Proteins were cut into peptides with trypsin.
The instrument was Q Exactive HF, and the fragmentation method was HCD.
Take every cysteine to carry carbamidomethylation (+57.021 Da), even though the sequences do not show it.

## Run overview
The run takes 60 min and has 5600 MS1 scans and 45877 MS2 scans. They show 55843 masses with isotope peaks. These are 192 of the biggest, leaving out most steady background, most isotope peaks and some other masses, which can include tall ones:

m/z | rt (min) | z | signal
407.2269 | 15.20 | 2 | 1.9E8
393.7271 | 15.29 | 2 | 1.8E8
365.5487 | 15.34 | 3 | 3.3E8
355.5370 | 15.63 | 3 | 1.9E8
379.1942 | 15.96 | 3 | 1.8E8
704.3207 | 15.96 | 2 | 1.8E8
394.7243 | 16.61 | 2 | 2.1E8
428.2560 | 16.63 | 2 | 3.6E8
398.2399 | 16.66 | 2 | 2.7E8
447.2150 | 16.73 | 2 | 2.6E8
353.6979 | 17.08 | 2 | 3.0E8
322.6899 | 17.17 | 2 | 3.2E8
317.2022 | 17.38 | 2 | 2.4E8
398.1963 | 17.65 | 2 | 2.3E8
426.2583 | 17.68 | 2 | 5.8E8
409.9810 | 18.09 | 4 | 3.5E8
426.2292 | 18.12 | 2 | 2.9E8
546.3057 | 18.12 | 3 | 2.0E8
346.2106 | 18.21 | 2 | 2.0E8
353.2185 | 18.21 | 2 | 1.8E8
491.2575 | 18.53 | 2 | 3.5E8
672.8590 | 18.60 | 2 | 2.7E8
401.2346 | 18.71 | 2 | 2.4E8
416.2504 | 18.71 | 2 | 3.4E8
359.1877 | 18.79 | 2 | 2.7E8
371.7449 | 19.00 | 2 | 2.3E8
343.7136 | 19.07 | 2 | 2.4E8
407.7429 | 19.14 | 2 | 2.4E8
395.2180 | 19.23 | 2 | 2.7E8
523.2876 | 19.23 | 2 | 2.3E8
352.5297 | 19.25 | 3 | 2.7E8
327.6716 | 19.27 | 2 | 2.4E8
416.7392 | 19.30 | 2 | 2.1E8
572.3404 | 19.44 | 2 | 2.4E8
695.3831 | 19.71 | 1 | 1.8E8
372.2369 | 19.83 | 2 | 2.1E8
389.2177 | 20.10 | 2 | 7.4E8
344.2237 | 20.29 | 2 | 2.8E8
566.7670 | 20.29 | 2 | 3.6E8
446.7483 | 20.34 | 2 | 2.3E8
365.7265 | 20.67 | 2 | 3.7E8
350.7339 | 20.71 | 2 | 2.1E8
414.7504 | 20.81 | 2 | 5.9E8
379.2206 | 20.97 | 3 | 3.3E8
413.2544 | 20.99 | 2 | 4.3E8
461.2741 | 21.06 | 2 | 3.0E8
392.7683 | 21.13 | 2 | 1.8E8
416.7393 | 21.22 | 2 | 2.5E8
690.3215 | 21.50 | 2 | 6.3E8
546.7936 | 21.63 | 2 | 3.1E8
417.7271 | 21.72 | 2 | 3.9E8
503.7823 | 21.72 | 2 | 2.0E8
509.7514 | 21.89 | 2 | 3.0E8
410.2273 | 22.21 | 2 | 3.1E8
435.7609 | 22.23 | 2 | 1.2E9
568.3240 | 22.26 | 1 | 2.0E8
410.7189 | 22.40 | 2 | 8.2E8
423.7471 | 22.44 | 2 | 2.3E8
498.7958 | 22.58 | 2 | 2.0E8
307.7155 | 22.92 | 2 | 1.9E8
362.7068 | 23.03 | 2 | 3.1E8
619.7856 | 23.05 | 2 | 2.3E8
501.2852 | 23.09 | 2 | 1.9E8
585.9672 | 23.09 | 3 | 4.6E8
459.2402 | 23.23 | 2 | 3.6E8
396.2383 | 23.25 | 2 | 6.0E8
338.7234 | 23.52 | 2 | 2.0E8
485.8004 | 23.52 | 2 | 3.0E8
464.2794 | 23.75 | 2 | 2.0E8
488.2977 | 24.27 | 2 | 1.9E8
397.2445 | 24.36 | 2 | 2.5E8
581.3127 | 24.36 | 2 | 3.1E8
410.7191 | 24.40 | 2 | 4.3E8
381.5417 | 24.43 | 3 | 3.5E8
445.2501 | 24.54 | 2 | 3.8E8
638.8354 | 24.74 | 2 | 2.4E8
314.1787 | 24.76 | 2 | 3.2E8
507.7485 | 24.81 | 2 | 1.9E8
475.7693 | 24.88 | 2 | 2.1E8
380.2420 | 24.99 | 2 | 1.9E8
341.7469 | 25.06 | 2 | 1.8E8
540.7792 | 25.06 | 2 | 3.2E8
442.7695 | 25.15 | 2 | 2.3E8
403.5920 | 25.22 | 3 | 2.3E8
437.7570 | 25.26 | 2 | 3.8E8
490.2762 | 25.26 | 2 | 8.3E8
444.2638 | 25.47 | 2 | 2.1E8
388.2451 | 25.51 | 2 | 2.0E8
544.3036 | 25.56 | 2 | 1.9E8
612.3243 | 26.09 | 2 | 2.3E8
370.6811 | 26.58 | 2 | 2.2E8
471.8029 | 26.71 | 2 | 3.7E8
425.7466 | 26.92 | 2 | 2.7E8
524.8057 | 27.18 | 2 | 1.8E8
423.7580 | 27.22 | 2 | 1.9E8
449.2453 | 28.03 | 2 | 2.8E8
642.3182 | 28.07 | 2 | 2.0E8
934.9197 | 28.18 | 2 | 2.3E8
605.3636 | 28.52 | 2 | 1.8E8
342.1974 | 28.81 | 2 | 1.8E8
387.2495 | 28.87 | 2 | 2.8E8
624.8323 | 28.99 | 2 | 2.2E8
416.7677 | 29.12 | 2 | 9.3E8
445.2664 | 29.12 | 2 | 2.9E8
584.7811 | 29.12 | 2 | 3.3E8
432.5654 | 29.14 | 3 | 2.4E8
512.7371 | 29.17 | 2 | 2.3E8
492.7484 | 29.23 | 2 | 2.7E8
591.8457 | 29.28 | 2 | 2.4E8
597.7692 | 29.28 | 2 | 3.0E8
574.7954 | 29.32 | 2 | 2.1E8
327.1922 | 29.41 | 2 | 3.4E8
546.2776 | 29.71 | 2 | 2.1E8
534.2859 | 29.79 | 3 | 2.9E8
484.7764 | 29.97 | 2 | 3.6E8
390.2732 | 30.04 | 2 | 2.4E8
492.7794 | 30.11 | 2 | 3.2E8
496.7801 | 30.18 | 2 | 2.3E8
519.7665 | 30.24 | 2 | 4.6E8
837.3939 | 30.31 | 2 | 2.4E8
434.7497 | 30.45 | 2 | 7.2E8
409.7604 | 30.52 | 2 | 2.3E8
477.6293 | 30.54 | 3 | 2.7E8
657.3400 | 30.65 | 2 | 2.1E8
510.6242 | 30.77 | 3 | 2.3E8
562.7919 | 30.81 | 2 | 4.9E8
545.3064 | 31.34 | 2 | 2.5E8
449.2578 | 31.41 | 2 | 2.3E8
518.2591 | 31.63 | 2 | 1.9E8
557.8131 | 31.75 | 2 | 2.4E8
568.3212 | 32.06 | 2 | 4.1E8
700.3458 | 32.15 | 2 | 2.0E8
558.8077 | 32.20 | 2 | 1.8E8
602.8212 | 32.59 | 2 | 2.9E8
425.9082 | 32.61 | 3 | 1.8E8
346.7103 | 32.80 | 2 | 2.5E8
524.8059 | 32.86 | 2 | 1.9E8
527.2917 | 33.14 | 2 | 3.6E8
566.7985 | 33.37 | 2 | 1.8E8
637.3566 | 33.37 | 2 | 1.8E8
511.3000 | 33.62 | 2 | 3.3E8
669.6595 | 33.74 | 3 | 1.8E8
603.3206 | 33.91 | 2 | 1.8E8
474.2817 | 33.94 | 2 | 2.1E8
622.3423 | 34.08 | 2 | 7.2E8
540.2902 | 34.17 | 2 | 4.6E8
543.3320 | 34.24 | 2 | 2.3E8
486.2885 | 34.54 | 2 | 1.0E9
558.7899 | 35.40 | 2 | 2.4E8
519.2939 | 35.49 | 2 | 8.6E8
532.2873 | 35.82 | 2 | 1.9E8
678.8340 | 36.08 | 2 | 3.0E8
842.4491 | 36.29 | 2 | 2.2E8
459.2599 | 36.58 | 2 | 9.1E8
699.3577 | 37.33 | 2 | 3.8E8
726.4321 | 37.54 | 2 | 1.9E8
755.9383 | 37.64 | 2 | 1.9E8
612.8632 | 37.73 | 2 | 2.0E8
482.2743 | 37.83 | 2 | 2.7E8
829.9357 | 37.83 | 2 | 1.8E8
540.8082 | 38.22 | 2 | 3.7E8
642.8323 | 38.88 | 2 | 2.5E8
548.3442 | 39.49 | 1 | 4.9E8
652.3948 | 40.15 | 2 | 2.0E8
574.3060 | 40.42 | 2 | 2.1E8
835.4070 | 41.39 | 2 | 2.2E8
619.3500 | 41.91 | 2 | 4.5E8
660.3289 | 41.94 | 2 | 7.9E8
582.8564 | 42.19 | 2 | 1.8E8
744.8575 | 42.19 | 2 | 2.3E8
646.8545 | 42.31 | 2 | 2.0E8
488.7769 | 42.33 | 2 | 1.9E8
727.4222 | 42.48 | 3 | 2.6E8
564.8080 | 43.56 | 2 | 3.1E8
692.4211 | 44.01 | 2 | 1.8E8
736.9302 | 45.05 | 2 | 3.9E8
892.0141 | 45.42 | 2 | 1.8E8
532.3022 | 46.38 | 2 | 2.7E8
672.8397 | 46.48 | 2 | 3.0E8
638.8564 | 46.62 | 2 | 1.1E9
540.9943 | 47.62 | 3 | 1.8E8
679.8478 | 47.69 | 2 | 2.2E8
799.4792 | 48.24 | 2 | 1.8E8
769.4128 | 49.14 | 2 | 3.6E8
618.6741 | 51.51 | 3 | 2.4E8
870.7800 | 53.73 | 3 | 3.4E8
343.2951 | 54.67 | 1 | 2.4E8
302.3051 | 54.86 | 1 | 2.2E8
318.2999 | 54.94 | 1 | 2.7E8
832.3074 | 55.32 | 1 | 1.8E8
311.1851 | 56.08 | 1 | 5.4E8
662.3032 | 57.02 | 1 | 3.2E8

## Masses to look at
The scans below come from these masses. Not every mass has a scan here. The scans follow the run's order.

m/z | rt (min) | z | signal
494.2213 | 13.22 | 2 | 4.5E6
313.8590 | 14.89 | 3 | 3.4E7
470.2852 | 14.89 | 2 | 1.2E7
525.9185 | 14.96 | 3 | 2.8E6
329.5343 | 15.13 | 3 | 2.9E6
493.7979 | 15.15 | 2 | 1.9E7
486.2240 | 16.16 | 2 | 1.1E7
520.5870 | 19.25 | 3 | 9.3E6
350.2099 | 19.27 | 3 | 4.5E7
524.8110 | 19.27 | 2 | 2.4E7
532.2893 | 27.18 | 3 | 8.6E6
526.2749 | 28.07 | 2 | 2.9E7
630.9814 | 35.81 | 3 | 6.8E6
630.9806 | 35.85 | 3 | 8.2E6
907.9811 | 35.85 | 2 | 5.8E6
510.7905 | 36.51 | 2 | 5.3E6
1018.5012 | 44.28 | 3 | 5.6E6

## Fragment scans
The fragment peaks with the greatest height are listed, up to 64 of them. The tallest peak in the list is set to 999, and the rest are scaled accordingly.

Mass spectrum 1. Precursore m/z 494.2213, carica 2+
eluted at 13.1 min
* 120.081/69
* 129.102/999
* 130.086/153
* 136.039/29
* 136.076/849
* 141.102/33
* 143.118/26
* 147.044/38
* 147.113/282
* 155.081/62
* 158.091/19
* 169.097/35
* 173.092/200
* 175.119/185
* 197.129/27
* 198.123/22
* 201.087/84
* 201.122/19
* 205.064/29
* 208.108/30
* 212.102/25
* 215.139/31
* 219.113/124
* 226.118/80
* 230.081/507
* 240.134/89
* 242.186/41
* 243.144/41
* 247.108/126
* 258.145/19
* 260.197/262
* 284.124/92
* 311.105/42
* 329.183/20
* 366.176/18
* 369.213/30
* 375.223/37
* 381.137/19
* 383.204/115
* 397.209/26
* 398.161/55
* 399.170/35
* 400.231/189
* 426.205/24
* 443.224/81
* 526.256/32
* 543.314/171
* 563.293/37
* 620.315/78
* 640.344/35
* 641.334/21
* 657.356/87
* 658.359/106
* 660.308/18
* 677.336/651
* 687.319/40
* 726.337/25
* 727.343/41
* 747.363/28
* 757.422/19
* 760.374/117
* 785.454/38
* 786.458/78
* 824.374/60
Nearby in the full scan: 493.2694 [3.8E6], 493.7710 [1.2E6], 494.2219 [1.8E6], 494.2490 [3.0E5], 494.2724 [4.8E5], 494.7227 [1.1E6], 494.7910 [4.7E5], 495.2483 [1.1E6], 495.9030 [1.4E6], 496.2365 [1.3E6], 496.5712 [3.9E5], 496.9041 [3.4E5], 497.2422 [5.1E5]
Ion assignments:
175.119  y1+ +R
400.231  y3+ +PQ
563.293  y4+ +Y
620.315  y5+ +G
677.336  y6+ +G
824.374  y7+ +M[Oxidation]
311.105  b2+ +YM[Oxidation]
158.091  y1-NH3+
383.204  y3-NH3+
660.308  y6-NH3+
760.374  y7-CH4SO+
247.108  b2-CH4SO+
136.076  imm. Y
Likeliest peptide: YM[Oxidation]GGYPQR - near certain

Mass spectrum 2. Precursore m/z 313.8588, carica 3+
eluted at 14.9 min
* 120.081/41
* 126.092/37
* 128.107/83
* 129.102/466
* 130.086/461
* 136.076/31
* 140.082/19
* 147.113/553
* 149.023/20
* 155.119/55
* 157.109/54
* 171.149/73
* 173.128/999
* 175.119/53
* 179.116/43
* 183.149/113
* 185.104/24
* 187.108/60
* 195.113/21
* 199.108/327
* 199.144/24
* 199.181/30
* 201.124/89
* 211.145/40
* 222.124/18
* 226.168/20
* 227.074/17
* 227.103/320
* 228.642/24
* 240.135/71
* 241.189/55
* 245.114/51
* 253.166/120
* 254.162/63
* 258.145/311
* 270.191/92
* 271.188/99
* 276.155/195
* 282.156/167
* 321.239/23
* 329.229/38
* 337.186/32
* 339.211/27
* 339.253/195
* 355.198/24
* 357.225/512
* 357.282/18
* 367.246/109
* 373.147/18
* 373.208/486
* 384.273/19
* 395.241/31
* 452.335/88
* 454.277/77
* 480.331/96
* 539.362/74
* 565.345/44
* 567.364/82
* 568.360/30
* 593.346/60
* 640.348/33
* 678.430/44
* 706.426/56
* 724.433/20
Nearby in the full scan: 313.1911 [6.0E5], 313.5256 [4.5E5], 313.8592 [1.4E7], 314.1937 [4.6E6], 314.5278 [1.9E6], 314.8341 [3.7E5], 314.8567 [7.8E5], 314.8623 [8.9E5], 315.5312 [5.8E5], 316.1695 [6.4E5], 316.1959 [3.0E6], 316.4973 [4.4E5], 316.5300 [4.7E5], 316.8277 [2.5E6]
Ion assignments:
147.113  y1+ +K
276.155  y2+ +E
373.208  y3+ +P
187.108  y3++
201.124  b2+ +SL
357.225  b3+ +R
179.116  b3++
454.277  b4+ +P
567.364  b5+ +L
129.102  y1-H2O+
130.086  y1-NH3+
258.145  y2-H2O+
355.198  y3-H2O+
339.211  b3-H2O+
173.128  a2+
329.229  a3+
183.149  int PL-CO
199.108  int PE-CO
211.145  int PL
226.168  int RP-CO
227.103  int PE
254.162  int RP
270.191  int LR
367.246  int LRP
480.331  int LRPL
Likeliest peptide: SLRPLPEK - near certain

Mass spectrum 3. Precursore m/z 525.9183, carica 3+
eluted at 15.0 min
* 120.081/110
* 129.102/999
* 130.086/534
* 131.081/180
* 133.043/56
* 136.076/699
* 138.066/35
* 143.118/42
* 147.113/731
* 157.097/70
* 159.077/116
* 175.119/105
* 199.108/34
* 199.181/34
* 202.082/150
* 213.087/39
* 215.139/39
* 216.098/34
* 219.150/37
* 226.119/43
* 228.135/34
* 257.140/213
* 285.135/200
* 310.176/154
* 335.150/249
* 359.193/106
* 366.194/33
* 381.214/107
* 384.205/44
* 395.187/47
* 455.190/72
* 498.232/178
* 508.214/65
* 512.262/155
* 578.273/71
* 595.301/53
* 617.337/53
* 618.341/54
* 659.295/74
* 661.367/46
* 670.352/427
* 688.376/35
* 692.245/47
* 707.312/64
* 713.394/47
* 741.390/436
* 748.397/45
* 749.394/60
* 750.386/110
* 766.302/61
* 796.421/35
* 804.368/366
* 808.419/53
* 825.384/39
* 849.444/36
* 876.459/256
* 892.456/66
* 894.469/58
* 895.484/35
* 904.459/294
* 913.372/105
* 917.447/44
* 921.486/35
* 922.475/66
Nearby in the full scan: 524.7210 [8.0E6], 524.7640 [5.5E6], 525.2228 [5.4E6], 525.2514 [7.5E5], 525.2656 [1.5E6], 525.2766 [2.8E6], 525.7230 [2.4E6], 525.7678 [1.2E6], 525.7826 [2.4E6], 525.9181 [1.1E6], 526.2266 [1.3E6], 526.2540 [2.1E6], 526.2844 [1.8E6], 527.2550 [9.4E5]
Ion assignments:
175.119  y1+ +R
335.150  y2+ +C
578.273  y4+ +KD
707.312  y5+ +E
804.368  y6+ +P
917.447  y7+ +L
285.135  b2+ +HF
384.205  b3+ +V
512.262  b4+ +Q
659.295  b5+ +M[Oxidation]
366.194  b3-H2O+
595.301  b5-CH4SO+
257.140  a2+
120.081  imm. F
133.043  imm. C(cam)
Likeliest peptide: HFVQM[Oxidation]LPEKDCR - near certain

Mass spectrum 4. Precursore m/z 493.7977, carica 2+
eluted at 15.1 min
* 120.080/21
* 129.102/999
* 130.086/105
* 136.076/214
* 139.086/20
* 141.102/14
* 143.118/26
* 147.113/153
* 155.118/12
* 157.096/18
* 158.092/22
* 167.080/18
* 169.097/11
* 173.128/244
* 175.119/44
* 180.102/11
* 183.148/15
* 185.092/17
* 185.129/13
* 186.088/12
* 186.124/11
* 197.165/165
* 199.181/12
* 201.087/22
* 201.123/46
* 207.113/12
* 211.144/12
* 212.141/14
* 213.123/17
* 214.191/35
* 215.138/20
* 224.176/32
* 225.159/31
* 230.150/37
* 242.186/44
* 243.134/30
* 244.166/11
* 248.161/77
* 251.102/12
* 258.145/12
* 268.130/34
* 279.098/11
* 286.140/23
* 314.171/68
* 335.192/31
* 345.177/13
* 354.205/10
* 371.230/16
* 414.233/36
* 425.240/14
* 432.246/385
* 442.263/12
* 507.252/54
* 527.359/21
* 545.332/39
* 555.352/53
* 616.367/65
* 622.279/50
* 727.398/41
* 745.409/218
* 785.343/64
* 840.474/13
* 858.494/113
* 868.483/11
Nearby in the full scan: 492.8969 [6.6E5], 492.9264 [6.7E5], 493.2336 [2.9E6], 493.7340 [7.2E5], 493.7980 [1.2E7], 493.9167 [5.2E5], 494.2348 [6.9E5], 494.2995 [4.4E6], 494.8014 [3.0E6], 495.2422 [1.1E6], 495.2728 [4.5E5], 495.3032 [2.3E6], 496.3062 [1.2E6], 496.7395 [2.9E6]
Ion assignments:
147.113  y1+ +K
248.161  y2+ +T
335.192  y3+ +S
432.246  y4+ +P
545.332  y5+ +L
616.367  y6+ +A
745.409  y7+ +E
858.494  y8+ +I
242.186  b2+ +KI
371.230  b3+ +E
442.263  b4+ +A
555.352  b5+ +L
840.474  b8+ +PST
129.102  y1-H2O+
130.086  y1-NH3+
230.150  y2-H2O+
414.233  y4-H2O+
727.398  y7-H2O+
224.176  b2-H2O+
225.159  b2-NH3+
354.205  b3-NH3+
425.240  b4-NH3+
213.123  b4-NH3++
214.191  a2+
527.359  a5+
268.130  int PST-H2O
286.140  int PST
314.171  int IEA
Likeliest peptide: KIEALPSTK - near certain

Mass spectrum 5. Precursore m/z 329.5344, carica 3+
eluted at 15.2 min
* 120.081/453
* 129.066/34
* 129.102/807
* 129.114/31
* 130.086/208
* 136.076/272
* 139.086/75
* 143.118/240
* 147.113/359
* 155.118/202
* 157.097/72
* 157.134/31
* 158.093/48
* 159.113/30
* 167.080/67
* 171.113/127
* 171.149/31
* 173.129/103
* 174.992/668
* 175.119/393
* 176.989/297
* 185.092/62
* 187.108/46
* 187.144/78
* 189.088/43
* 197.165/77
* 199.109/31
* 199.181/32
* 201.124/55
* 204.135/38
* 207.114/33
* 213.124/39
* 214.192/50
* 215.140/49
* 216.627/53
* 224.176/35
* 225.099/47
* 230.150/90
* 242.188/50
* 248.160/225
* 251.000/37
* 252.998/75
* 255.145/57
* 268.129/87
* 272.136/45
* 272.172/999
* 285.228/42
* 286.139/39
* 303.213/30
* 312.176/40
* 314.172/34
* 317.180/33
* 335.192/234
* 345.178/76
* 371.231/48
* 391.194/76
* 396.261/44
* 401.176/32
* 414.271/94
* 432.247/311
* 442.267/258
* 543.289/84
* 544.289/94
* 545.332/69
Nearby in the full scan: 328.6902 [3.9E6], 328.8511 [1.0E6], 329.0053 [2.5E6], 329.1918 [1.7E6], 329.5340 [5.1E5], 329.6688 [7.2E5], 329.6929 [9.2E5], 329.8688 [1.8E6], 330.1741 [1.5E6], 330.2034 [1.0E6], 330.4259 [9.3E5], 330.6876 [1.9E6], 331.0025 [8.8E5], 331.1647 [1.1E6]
The same neutral mass as scan 4, at another charge and at about the same time. Recurring here: scan 4's b2+, b3+, b4+, y1+, y2+, y3+, y4+ and y5+.
Ion assignments:
147.113  y1+ +K
248.160  y2+ +T
335.192  y3+ +S
432.247  y4+ +P
216.627  y4++
545.332  y5+ +L
242.188  b2+ +KI
371.231  b3+ +E
442.267  b4+ +A
129.102  y1-H2O+
130.086  y1-NH3+
230.150  y2-H2O+
317.180  y3-H2O+
224.176  b2-H2O+
213.124  b4-NH3++
214.192  a2+
414.271  a4+
268.129  int PST-H2O
286.139  int PST
314.172  int IEA
Likeliest peptide: KIEALPSTK - near certain

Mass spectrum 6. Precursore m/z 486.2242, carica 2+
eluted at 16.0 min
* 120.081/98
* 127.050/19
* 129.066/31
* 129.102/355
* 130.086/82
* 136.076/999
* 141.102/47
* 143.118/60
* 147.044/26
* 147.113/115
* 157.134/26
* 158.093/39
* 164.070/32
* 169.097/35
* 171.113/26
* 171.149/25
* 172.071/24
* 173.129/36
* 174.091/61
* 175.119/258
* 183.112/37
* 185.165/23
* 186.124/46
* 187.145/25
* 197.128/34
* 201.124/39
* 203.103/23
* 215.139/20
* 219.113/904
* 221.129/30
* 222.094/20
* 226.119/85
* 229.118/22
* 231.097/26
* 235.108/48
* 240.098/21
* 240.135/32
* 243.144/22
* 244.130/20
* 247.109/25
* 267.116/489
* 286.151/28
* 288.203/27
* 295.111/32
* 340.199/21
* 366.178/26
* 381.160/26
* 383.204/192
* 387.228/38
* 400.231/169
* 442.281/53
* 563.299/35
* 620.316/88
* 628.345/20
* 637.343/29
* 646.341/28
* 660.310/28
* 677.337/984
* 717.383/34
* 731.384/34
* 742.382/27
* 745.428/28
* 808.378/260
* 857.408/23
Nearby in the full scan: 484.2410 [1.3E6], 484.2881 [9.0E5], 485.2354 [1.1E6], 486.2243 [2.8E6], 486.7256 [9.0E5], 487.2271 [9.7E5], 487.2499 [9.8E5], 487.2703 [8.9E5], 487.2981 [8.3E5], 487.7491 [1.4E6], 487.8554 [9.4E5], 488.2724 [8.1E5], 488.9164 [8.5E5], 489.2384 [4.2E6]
Compared with scan 1, the neutral mass is about 15.99 Da lighter. Recurring here: that scan's y1+, y3+, y4+, y5+ and y6+. Shifted by that mass: scan 1's b2+ to 295.111, y7+ to 808.378.
Ion assignments:
175.119  y1+ +R
400.231  y3+ +PQ
563.299  y4+ +Y
620.316  y5+ +G
677.337  y6+ +G
808.378  y7+ +M
295.111  b2+ +YM
158.093  y1-NH3+
286.151  y2-NH3+
383.204  y3-NH3+
660.310  y6-NH3+
267.116  a2+
226.119  int PQ
136.076  imm. Y
Likeliest peptide: YMGGYPQR - near certain

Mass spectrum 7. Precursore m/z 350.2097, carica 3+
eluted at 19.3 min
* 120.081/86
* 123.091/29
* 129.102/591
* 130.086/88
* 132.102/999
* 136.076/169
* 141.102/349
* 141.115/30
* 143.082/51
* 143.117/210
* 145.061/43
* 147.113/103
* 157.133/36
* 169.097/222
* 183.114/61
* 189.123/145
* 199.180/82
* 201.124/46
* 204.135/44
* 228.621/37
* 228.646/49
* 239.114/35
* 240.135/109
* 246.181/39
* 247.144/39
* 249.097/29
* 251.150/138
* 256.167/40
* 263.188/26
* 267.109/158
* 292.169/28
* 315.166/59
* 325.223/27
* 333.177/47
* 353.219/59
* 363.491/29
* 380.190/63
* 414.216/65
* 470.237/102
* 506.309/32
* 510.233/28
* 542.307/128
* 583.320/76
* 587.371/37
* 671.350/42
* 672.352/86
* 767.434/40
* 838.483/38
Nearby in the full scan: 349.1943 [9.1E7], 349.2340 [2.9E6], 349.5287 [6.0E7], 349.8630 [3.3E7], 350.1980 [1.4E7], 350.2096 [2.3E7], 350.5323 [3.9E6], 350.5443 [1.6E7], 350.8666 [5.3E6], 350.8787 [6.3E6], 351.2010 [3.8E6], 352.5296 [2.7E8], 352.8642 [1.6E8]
Ion assignments:
147.113  y1+ +K
204.135  y2+ +G
333.177  y3+ +E
470.237  y4+ +H
583.320  y5+ +I
292.169  y5++
767.434  y7+ +AL
838.483  y8+ +A
353.219  b4+
129.102  y1-H2O+
130.086  y1-NH3+
315.166  y3-H2O+
325.223  a4+
Likeliest peptide: IPAALIHEGK - very likely

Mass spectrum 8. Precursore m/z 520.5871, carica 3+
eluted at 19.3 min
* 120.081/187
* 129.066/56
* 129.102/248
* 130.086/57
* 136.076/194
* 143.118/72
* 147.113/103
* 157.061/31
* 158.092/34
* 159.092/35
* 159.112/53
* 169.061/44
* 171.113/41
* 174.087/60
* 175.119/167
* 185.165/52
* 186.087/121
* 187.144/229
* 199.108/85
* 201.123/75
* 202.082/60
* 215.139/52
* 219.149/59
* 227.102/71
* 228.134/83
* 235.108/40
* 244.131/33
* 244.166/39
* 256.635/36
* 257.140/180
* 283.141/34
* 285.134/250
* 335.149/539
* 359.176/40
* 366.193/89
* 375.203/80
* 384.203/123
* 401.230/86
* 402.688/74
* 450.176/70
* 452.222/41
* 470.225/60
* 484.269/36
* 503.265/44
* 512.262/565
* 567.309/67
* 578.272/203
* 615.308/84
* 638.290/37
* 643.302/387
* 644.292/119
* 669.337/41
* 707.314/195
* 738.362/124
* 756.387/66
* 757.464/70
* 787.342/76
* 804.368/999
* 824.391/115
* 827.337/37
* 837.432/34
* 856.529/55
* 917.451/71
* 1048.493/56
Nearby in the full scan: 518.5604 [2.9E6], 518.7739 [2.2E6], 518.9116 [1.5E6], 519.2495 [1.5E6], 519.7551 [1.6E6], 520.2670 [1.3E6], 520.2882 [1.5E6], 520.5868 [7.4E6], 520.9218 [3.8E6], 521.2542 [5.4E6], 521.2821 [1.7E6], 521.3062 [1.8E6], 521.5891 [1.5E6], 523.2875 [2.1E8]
Against scan 3, this peptide measures about 15.99 Da lighter. Shared peaks include that scan's b3+, b4+, y1+, y2+, y4+, y5+, y6+ and y7+. Moved by the same mass: scan 3's b5+ to 643.302.
Ion assignments:
175.119  y1+ +R
335.149  y2+ +C
450.176  y3+ +D
578.272  y4+ +K
707.314  y5+ +E
804.368  y6+ +P
402.688  y6++
917.451  y7+ +L
1048.493  y8+ +M
285.134  b2+ +HF
384.203  b3+ +V
512.262  b4+ +Q
256.635  b4++
643.302  b5+ +M
756.387  b6+ +L
158.092  y1-NH3+
787.342  y6-NH3+
366.193  b3-H2O+
257.140  a2+
484.269  a4+
615.308  a5+
199.108  int PE-CO
227.102  int PE
228.134  int VQ
244.131  int KD
359.176  int VQM
375.203  int FVQ
470.225  int PEKD
120.081  imm. F
Likeliest peptide: HFVQMLPEKDCR - near certain

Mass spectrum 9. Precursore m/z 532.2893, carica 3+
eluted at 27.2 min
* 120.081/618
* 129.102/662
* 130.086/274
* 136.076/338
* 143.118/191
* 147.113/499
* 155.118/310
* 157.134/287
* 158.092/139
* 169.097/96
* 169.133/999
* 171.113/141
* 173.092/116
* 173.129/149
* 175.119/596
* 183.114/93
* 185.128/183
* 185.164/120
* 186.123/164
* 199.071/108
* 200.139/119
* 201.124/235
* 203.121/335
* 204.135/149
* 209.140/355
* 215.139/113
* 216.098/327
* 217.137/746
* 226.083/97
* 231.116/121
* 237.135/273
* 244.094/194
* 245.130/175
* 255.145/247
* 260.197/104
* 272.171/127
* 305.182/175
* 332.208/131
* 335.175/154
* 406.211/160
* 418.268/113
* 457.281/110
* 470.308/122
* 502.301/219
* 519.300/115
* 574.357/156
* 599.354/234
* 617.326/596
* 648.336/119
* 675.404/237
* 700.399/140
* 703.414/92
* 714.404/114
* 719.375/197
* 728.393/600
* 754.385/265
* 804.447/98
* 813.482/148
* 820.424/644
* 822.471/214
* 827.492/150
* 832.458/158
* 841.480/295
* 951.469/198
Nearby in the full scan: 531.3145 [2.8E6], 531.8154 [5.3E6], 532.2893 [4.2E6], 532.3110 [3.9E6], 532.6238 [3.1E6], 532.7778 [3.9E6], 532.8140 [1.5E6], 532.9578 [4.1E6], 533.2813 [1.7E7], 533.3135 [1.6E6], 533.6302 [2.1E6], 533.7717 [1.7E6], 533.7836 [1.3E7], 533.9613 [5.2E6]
Ion assignments:
175.119  y1+ +R
502.301  y4+ +EVV
617.326  y5+ +D
754.385  y6+ +H
470.308  b4+
599.354  b5+ +E
728.393  b6+ +E
841.480  b7+ +L
158.092  y1-NH3+
700.399  a6+
813.482  a7+
Likeliest peptide: RISLEELHDEVVR - near certain
Another precursor seems to contribute: NEFTGVLTGK (2+), giving y1+ 147.113, y2+ 204.135, b2+ 244.094, y3+ 305.182, y4+ 418.268, y6+ 574.357, y7+ 675.404, y8+ 822.471

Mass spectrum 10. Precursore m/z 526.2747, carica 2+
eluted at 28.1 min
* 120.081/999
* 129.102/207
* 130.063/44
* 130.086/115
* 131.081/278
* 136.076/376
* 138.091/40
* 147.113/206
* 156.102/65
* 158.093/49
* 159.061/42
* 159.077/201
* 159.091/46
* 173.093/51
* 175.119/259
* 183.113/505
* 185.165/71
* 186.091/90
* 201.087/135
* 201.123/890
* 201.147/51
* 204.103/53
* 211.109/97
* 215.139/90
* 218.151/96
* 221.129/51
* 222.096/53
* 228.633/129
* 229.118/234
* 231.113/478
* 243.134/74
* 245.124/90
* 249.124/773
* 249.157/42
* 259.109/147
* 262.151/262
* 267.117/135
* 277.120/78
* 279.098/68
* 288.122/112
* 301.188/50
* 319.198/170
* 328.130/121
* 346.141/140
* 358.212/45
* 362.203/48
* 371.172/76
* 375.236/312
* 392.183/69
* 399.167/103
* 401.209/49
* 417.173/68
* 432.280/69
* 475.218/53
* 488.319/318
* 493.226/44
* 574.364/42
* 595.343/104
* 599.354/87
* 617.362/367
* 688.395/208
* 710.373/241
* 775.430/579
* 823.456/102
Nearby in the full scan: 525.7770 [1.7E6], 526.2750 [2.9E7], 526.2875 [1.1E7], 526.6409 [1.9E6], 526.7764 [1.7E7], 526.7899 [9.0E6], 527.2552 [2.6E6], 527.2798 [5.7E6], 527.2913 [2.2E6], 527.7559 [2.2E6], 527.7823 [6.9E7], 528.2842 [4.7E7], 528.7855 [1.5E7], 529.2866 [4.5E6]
Ion assignments:
175.119  y1+ +R
262.151  y2+ +S
375.236  y3+ +L
488.319  y4+ +I
617.362  y5+ +E
688.395  y6+ +A
775.430  y7+ +S
277.120  b2+ +EF
158.093  y1-NH3+
245.124  y2-NH3+
358.212  y3-NH3+
599.354  y5-H2O+
259.109  b2-H2O+
346.141  b3-H2O+
417.173  b4-H2O+
249.124  a2+
131.081  int SA-CO
159.077  int SA
173.093  int AE-CO
183.113  int LS-H2O
201.087  int AE
201.123  int LS
215.139  int EI-CO
243.134  int EI
288.122  int SAE
120.081  imm. F
Likeliest peptide: EFSAEILSR - near certain

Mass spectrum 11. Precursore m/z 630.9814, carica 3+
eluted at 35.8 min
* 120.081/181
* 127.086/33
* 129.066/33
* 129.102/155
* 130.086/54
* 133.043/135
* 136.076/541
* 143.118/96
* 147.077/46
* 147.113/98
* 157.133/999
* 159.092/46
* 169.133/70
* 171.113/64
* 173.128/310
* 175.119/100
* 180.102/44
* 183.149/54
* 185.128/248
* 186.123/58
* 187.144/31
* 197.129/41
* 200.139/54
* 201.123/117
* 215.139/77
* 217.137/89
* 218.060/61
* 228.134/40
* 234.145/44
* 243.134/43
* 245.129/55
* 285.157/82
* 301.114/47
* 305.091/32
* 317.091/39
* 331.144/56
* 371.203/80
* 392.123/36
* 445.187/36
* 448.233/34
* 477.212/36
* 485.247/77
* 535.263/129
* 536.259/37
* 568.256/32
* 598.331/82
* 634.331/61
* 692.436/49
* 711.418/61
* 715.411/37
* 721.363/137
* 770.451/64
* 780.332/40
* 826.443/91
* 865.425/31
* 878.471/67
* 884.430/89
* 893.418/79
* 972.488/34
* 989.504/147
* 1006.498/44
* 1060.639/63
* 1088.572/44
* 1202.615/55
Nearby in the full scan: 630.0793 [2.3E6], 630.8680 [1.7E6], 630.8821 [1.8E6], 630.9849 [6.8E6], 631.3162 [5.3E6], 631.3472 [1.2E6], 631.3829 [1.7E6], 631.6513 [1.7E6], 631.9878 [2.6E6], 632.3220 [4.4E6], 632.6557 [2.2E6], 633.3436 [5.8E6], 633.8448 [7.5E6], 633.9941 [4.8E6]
Ion assignments:
147.113  y1+ +K
234.145  y2+ +S
371.203  y3+ +H
485.247  y4+ +N
598.331  y5+ +L
711.418  y6+ +I
826.443  y7+ +D
989.504  y8+ +Y
1088.572  y9+ +V
1202.615  y10+ +N
185.128  b2+ +AI
129.102  y1-H2O+
130.086  y1-NH3+
884.430  b9-H2O+
157.133  a2+
143.118  int GL-CO
171.113  int GL
173.128  int IS-CO
200.139  int LN-CO
201.123  int IS
218.060  int CG
228.134  int LN
285.157  int GLN
305.091  int SCG
331.144  int CGL
392.123  int SSCG
445.187  int CGLN
133.043  imm. C(cam)
136.076  imm. Y
Likeliest peptide: AISSCGLNVYDILNHSK - near certain
Another precursor seems to contribute: LEGMHPDLIYSVSWSR (3+), giving y1+ 175.119, b2+ 243.134, y3+ 448.233, y4+ 535.263, b5+ 568.256, y5+ 634.331, y6+ 721.363, b7+ 780.332, b8+ 893.418, b9+ 1006.498

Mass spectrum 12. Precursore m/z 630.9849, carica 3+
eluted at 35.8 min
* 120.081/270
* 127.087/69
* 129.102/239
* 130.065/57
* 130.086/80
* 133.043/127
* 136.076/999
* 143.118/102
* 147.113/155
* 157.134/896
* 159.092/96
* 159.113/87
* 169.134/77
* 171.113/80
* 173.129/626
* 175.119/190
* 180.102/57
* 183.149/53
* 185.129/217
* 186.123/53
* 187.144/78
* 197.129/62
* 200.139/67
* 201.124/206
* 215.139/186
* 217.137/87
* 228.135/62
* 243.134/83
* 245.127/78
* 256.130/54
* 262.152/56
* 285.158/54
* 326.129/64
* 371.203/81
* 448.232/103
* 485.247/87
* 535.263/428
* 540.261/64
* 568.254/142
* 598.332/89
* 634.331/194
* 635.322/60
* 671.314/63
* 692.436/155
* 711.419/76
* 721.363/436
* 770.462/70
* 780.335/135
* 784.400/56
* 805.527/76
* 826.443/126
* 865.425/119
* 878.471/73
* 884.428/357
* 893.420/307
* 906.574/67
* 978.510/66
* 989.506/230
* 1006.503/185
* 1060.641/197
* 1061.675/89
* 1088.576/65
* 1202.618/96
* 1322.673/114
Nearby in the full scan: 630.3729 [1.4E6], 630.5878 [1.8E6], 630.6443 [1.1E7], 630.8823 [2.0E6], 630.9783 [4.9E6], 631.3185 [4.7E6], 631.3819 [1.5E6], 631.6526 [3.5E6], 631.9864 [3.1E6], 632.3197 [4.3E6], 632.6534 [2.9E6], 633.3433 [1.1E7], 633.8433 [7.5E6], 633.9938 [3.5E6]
The same precursor as scan 11 and at about the same time. The peaks in common include that scan's y3+, y4+, y5+, y6+, y7+, y8+, y9+ and y10+.
Ion assignments:
147.113  y1+ +K
371.203  y3+ +HS
485.247  y4+ +N
598.332  y5+ +L
711.419  y6+ +I
826.443  y7+ +D
989.506  y8+ +Y
1088.576  y9+ +V
1202.618  y10+ +N
185.129  b2+ +AI
129.102  y1-H2O+
130.086  y1-NH3+
671.314  b7-H2O+
884.428  b9-H2O+
157.134  a2+
285.158  int GLN
133.043  imm. C(cam)
136.076  imm. Y
Likeliest peptide: AISSCGLNVYDILNHSK - near certain
Another precursor seems to contribute: LEGMHPDLIYSVSWSR (3+), giving y1+ 175.119, b2+ 243.134, y2+ 262.152, y3+ 448.232, y4+ 535.263, b5+ 568.254, y5+ 634.331, y6+ 721.363, b7+ 780.335, b8+ 893.420, b9+ 1006.503, y11+ 1322.673

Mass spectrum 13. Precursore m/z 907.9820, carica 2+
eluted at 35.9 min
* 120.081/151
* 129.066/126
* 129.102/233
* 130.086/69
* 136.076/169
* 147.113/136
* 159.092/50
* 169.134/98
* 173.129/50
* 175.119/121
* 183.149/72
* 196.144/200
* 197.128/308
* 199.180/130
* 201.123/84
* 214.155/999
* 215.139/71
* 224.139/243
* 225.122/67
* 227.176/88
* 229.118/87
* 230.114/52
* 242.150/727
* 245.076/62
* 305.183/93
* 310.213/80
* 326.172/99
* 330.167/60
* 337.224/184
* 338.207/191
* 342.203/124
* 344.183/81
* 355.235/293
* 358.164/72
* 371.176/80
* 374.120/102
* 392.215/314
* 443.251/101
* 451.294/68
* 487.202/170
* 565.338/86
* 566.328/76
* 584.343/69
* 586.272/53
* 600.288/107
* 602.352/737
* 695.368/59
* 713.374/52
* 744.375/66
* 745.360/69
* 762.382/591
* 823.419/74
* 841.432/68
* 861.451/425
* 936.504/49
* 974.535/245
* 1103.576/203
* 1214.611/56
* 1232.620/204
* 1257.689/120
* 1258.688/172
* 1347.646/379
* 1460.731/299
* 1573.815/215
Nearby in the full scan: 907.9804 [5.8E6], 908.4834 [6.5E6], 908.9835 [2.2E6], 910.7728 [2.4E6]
Ion assignments:
147.113  y1+ +K
305.183  y3+ +GT
392.215  y4+ +S
602.352  y6+ +PI
762.382  y7+ +C
861.451  y8+ +V
974.535  y9+ +I
1103.576  y10+ +E
1232.620  y11+ +E
1347.646  y12+ +D
1460.731  y13+ +I
1573.815  y14+ +I
242.150  b2+ +QI
355.235  b3+ +I
841.432  b7+
129.102  y1-H2O+
130.086  y1-NH3+
584.343  y6-H2O+
744.375  y7-H2O+
745.360  y7-NH3+
1214.611  y11-H2O+
224.139  b2-H2O+
225.122  b2-NH3+
337.224  b3-H2O+
338.207  b3-NH3+
451.294  b4-NH3+
565.338  b5-H2O+
695.368  b6-NH3+
823.419  b7-H2O+
936.504  b8-H2O+
214.155  a2+
173.129  int IS-CO
199.180  int II-CO
201.123  int IS
227.176  int II
229.118  int ID
245.076  int DE
342.203  int IID
371.176  int CPI
374.120  int DEE
487.202  int IDEE
Likeliest peptide: QIIIDEEIVCPISGTK - toss-up / QIILDEEIVCPISGTK - toss-up
Leucine and isoleucine cannot be told apart here.

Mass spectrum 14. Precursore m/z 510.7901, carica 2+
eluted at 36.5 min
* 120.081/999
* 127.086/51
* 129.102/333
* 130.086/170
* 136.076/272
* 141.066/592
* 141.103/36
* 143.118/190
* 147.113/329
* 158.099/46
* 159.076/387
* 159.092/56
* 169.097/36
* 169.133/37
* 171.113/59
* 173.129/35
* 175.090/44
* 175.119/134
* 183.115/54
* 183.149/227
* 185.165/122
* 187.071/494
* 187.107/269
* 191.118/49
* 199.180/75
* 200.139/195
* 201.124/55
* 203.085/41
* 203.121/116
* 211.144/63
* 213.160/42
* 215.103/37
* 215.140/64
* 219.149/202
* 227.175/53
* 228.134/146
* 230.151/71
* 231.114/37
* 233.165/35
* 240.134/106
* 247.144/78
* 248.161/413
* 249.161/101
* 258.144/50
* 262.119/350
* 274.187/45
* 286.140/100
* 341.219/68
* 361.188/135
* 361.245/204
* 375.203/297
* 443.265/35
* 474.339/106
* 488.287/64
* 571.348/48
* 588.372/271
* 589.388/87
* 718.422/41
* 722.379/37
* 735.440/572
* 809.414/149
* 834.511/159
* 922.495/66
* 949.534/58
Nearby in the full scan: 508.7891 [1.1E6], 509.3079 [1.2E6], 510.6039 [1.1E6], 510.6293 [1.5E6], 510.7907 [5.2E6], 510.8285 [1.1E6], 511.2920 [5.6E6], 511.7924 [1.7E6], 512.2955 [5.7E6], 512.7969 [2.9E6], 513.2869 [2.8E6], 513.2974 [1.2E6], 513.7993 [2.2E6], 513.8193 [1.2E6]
Ion assignments:
147.113  y1+ +K
248.161  y2+ +T
361.245  y3+ +L
588.372  y5+ +NL
735.440  y6+ +F
834.511  y7+ +V
949.534  y8+ +D
187.071  b2+ +AD
286.140  b3+ +V
129.102  y1-H2O+
130.086  y1-NH3+
230.151  y2-H2O+
571.348  y5-NH3+
159.076  a2+
258.144  a3+
187.107  int DV-CO
199.180  int LL-CO
200.139  int NL-CO
215.103  int DV
215.140  int LT
219.149  int VF-CO
227.175  int LL
228.134  int NL
247.144  int VF
262.119  int FN
341.219  int NLL
361.188  int VFN
375.203  int FNL
488.287  int FNLL
120.081  imm. F
Likeliest peptide: ADVFNLLTK - near certain

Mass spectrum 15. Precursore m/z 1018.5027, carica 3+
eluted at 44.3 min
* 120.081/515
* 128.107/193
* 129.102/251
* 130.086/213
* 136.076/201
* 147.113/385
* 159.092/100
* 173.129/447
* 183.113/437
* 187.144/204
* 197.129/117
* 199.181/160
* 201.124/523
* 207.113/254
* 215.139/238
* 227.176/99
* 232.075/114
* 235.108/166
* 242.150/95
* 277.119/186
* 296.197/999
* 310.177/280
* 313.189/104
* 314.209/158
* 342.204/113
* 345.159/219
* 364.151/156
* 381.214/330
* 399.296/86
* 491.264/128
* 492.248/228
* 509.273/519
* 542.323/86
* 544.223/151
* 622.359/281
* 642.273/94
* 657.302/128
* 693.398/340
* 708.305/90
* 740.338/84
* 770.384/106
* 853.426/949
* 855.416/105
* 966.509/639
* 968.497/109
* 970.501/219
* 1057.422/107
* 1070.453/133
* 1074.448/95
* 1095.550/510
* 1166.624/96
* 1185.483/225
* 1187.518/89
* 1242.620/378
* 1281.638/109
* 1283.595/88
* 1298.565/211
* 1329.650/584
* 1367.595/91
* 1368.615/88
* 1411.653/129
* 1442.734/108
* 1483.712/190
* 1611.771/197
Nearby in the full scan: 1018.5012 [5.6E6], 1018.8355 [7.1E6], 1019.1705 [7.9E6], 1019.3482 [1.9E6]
Ion assignments:
147.113  y1+ +K
310.177  y2+ +Y
381.214  y3+ +A
509.273  y4+ +Q
622.359  y5+ +I
693.398  y6+ +A
853.426  y7+ +C
966.509  y8+ +I
1095.550  y9+ +E
1242.620  y10+ +F
1329.650  y11+ +S
1442.734  y12+ +L
201.124  b2+ +VT
314.209  b3+ +L
542.323  b5+ +ID
970.501  b9+
1166.624  b11+ +PV
1281.638  b12+ +D
1483.712  b14+ +SD
1611.771  b15+ +Q
129.102  y1-H2O+
130.086  y1-NH3+
491.264  y4-H2O+
492.248  y4-NH3+
183.113  b2-H2O+
296.197  b3-H2O+
173.129  a2+
187.144  int TL-CO
197.129  int PV
199.181  int LI-CO
207.113  int SF-CO
215.139  int TL
227.176  int LI
232.075  int CA
235.108  int SF
242.150  int QL
277.119  int FE
313.189  int AIQ
342.204  int LID
345.159  int ICA
364.151  int SFE
642.273  int PVDSDQ
120.081  imm. F
136.076  imm. Y
Likeliest peptide: VTLIDGSFHPVDSDQLSFEICAIQAYK - near certain

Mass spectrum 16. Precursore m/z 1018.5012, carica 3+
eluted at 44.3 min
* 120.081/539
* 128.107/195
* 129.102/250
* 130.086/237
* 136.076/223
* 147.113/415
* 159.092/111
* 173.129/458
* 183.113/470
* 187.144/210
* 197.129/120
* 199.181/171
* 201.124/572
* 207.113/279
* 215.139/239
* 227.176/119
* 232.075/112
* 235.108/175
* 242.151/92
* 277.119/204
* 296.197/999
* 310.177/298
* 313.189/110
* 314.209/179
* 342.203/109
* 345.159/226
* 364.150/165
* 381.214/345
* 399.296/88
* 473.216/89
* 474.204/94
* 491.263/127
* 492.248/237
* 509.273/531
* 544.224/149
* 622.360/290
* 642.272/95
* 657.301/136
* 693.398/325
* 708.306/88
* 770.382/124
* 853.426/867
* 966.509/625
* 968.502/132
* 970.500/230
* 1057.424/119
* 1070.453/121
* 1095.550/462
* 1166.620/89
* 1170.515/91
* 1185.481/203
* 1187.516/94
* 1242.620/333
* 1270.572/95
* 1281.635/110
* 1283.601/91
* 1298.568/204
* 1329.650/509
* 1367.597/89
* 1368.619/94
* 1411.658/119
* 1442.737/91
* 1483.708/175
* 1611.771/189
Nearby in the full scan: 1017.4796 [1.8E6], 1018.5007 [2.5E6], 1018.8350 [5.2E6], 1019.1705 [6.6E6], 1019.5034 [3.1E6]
The same precursor as scan 15 and at about the same time. The peaks in common include that scan's y5+, y6+, y7+, y8+, y9+, y10+, y11+ and y12+.
Ion assignments:
147.113  y1+ +K
310.177  y2+ +Y
381.214  y3+ +A
509.273  y4+ +Q
622.360  y5+ +I
693.398  y6+ +A
853.426  y7+ +C
966.509  y8+ +I
1095.550  y9+ +E
1242.620  y10+ +F
1329.650  y11+ +S
1442.737  y12+ +L
201.124  b2+ +VT
314.209  b3+ +L
970.500  b9+
1166.620  b11+ +PV
1483.708  b14+ +DSD
1611.771  b15+ +Q
129.102  y1-H2O+
130.086  y1-NH3+
491.263  y4-H2O+
492.248  y4-NH3+
183.113  b2-H2O+
296.197  b3-H2O+
173.129  a2+
187.144  int TL-CO
197.129  int PV
199.181  int LI-CO
207.113  int SF-CO
215.139  int TL
227.176  int LI
232.075  int CA
235.108  int SF
242.151  int QL
277.119  int FE
313.189  int AIQ
342.203  int LID
345.159  int ICA
364.150  int SFE
473.216  int CAIQ
474.204  int EICA
642.272  int PVDSDQ
120.081  imm. F
136.076  imm. Y
Likeliest peptide: VTLIDGSFHPVDSDQLSFEICAIQAYK - near certain

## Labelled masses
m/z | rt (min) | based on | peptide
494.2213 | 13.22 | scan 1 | YM[Oxidation]GGYPQR
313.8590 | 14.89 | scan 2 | SLRPLPEK
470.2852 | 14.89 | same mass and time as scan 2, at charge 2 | SLRPLPEK
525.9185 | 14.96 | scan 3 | HFVQM[Oxidation]LPEKDCR
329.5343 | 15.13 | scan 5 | KIEALPSTK
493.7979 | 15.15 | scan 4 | KIEALPSTK
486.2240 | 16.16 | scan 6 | YMGGYPQR
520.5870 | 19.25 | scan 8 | HFVQMLPEKDCR
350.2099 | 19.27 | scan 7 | IPAALIHEGK
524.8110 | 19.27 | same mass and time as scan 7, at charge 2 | IPAALIHEGK
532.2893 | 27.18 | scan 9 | RISLEELHDEVVR
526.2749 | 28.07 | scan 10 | EFSAEILSR
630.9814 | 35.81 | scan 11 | AISSCGLNVYDILNHSK
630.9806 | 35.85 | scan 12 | AISSCGLNVYDILNHSK
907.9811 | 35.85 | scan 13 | QIIIDEEIVCPISGTK (I or L uncertain)
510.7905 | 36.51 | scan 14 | ADVFNLLTK
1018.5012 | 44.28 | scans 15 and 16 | VTLIDGSFHPVDSDQLSFEICAIQAYK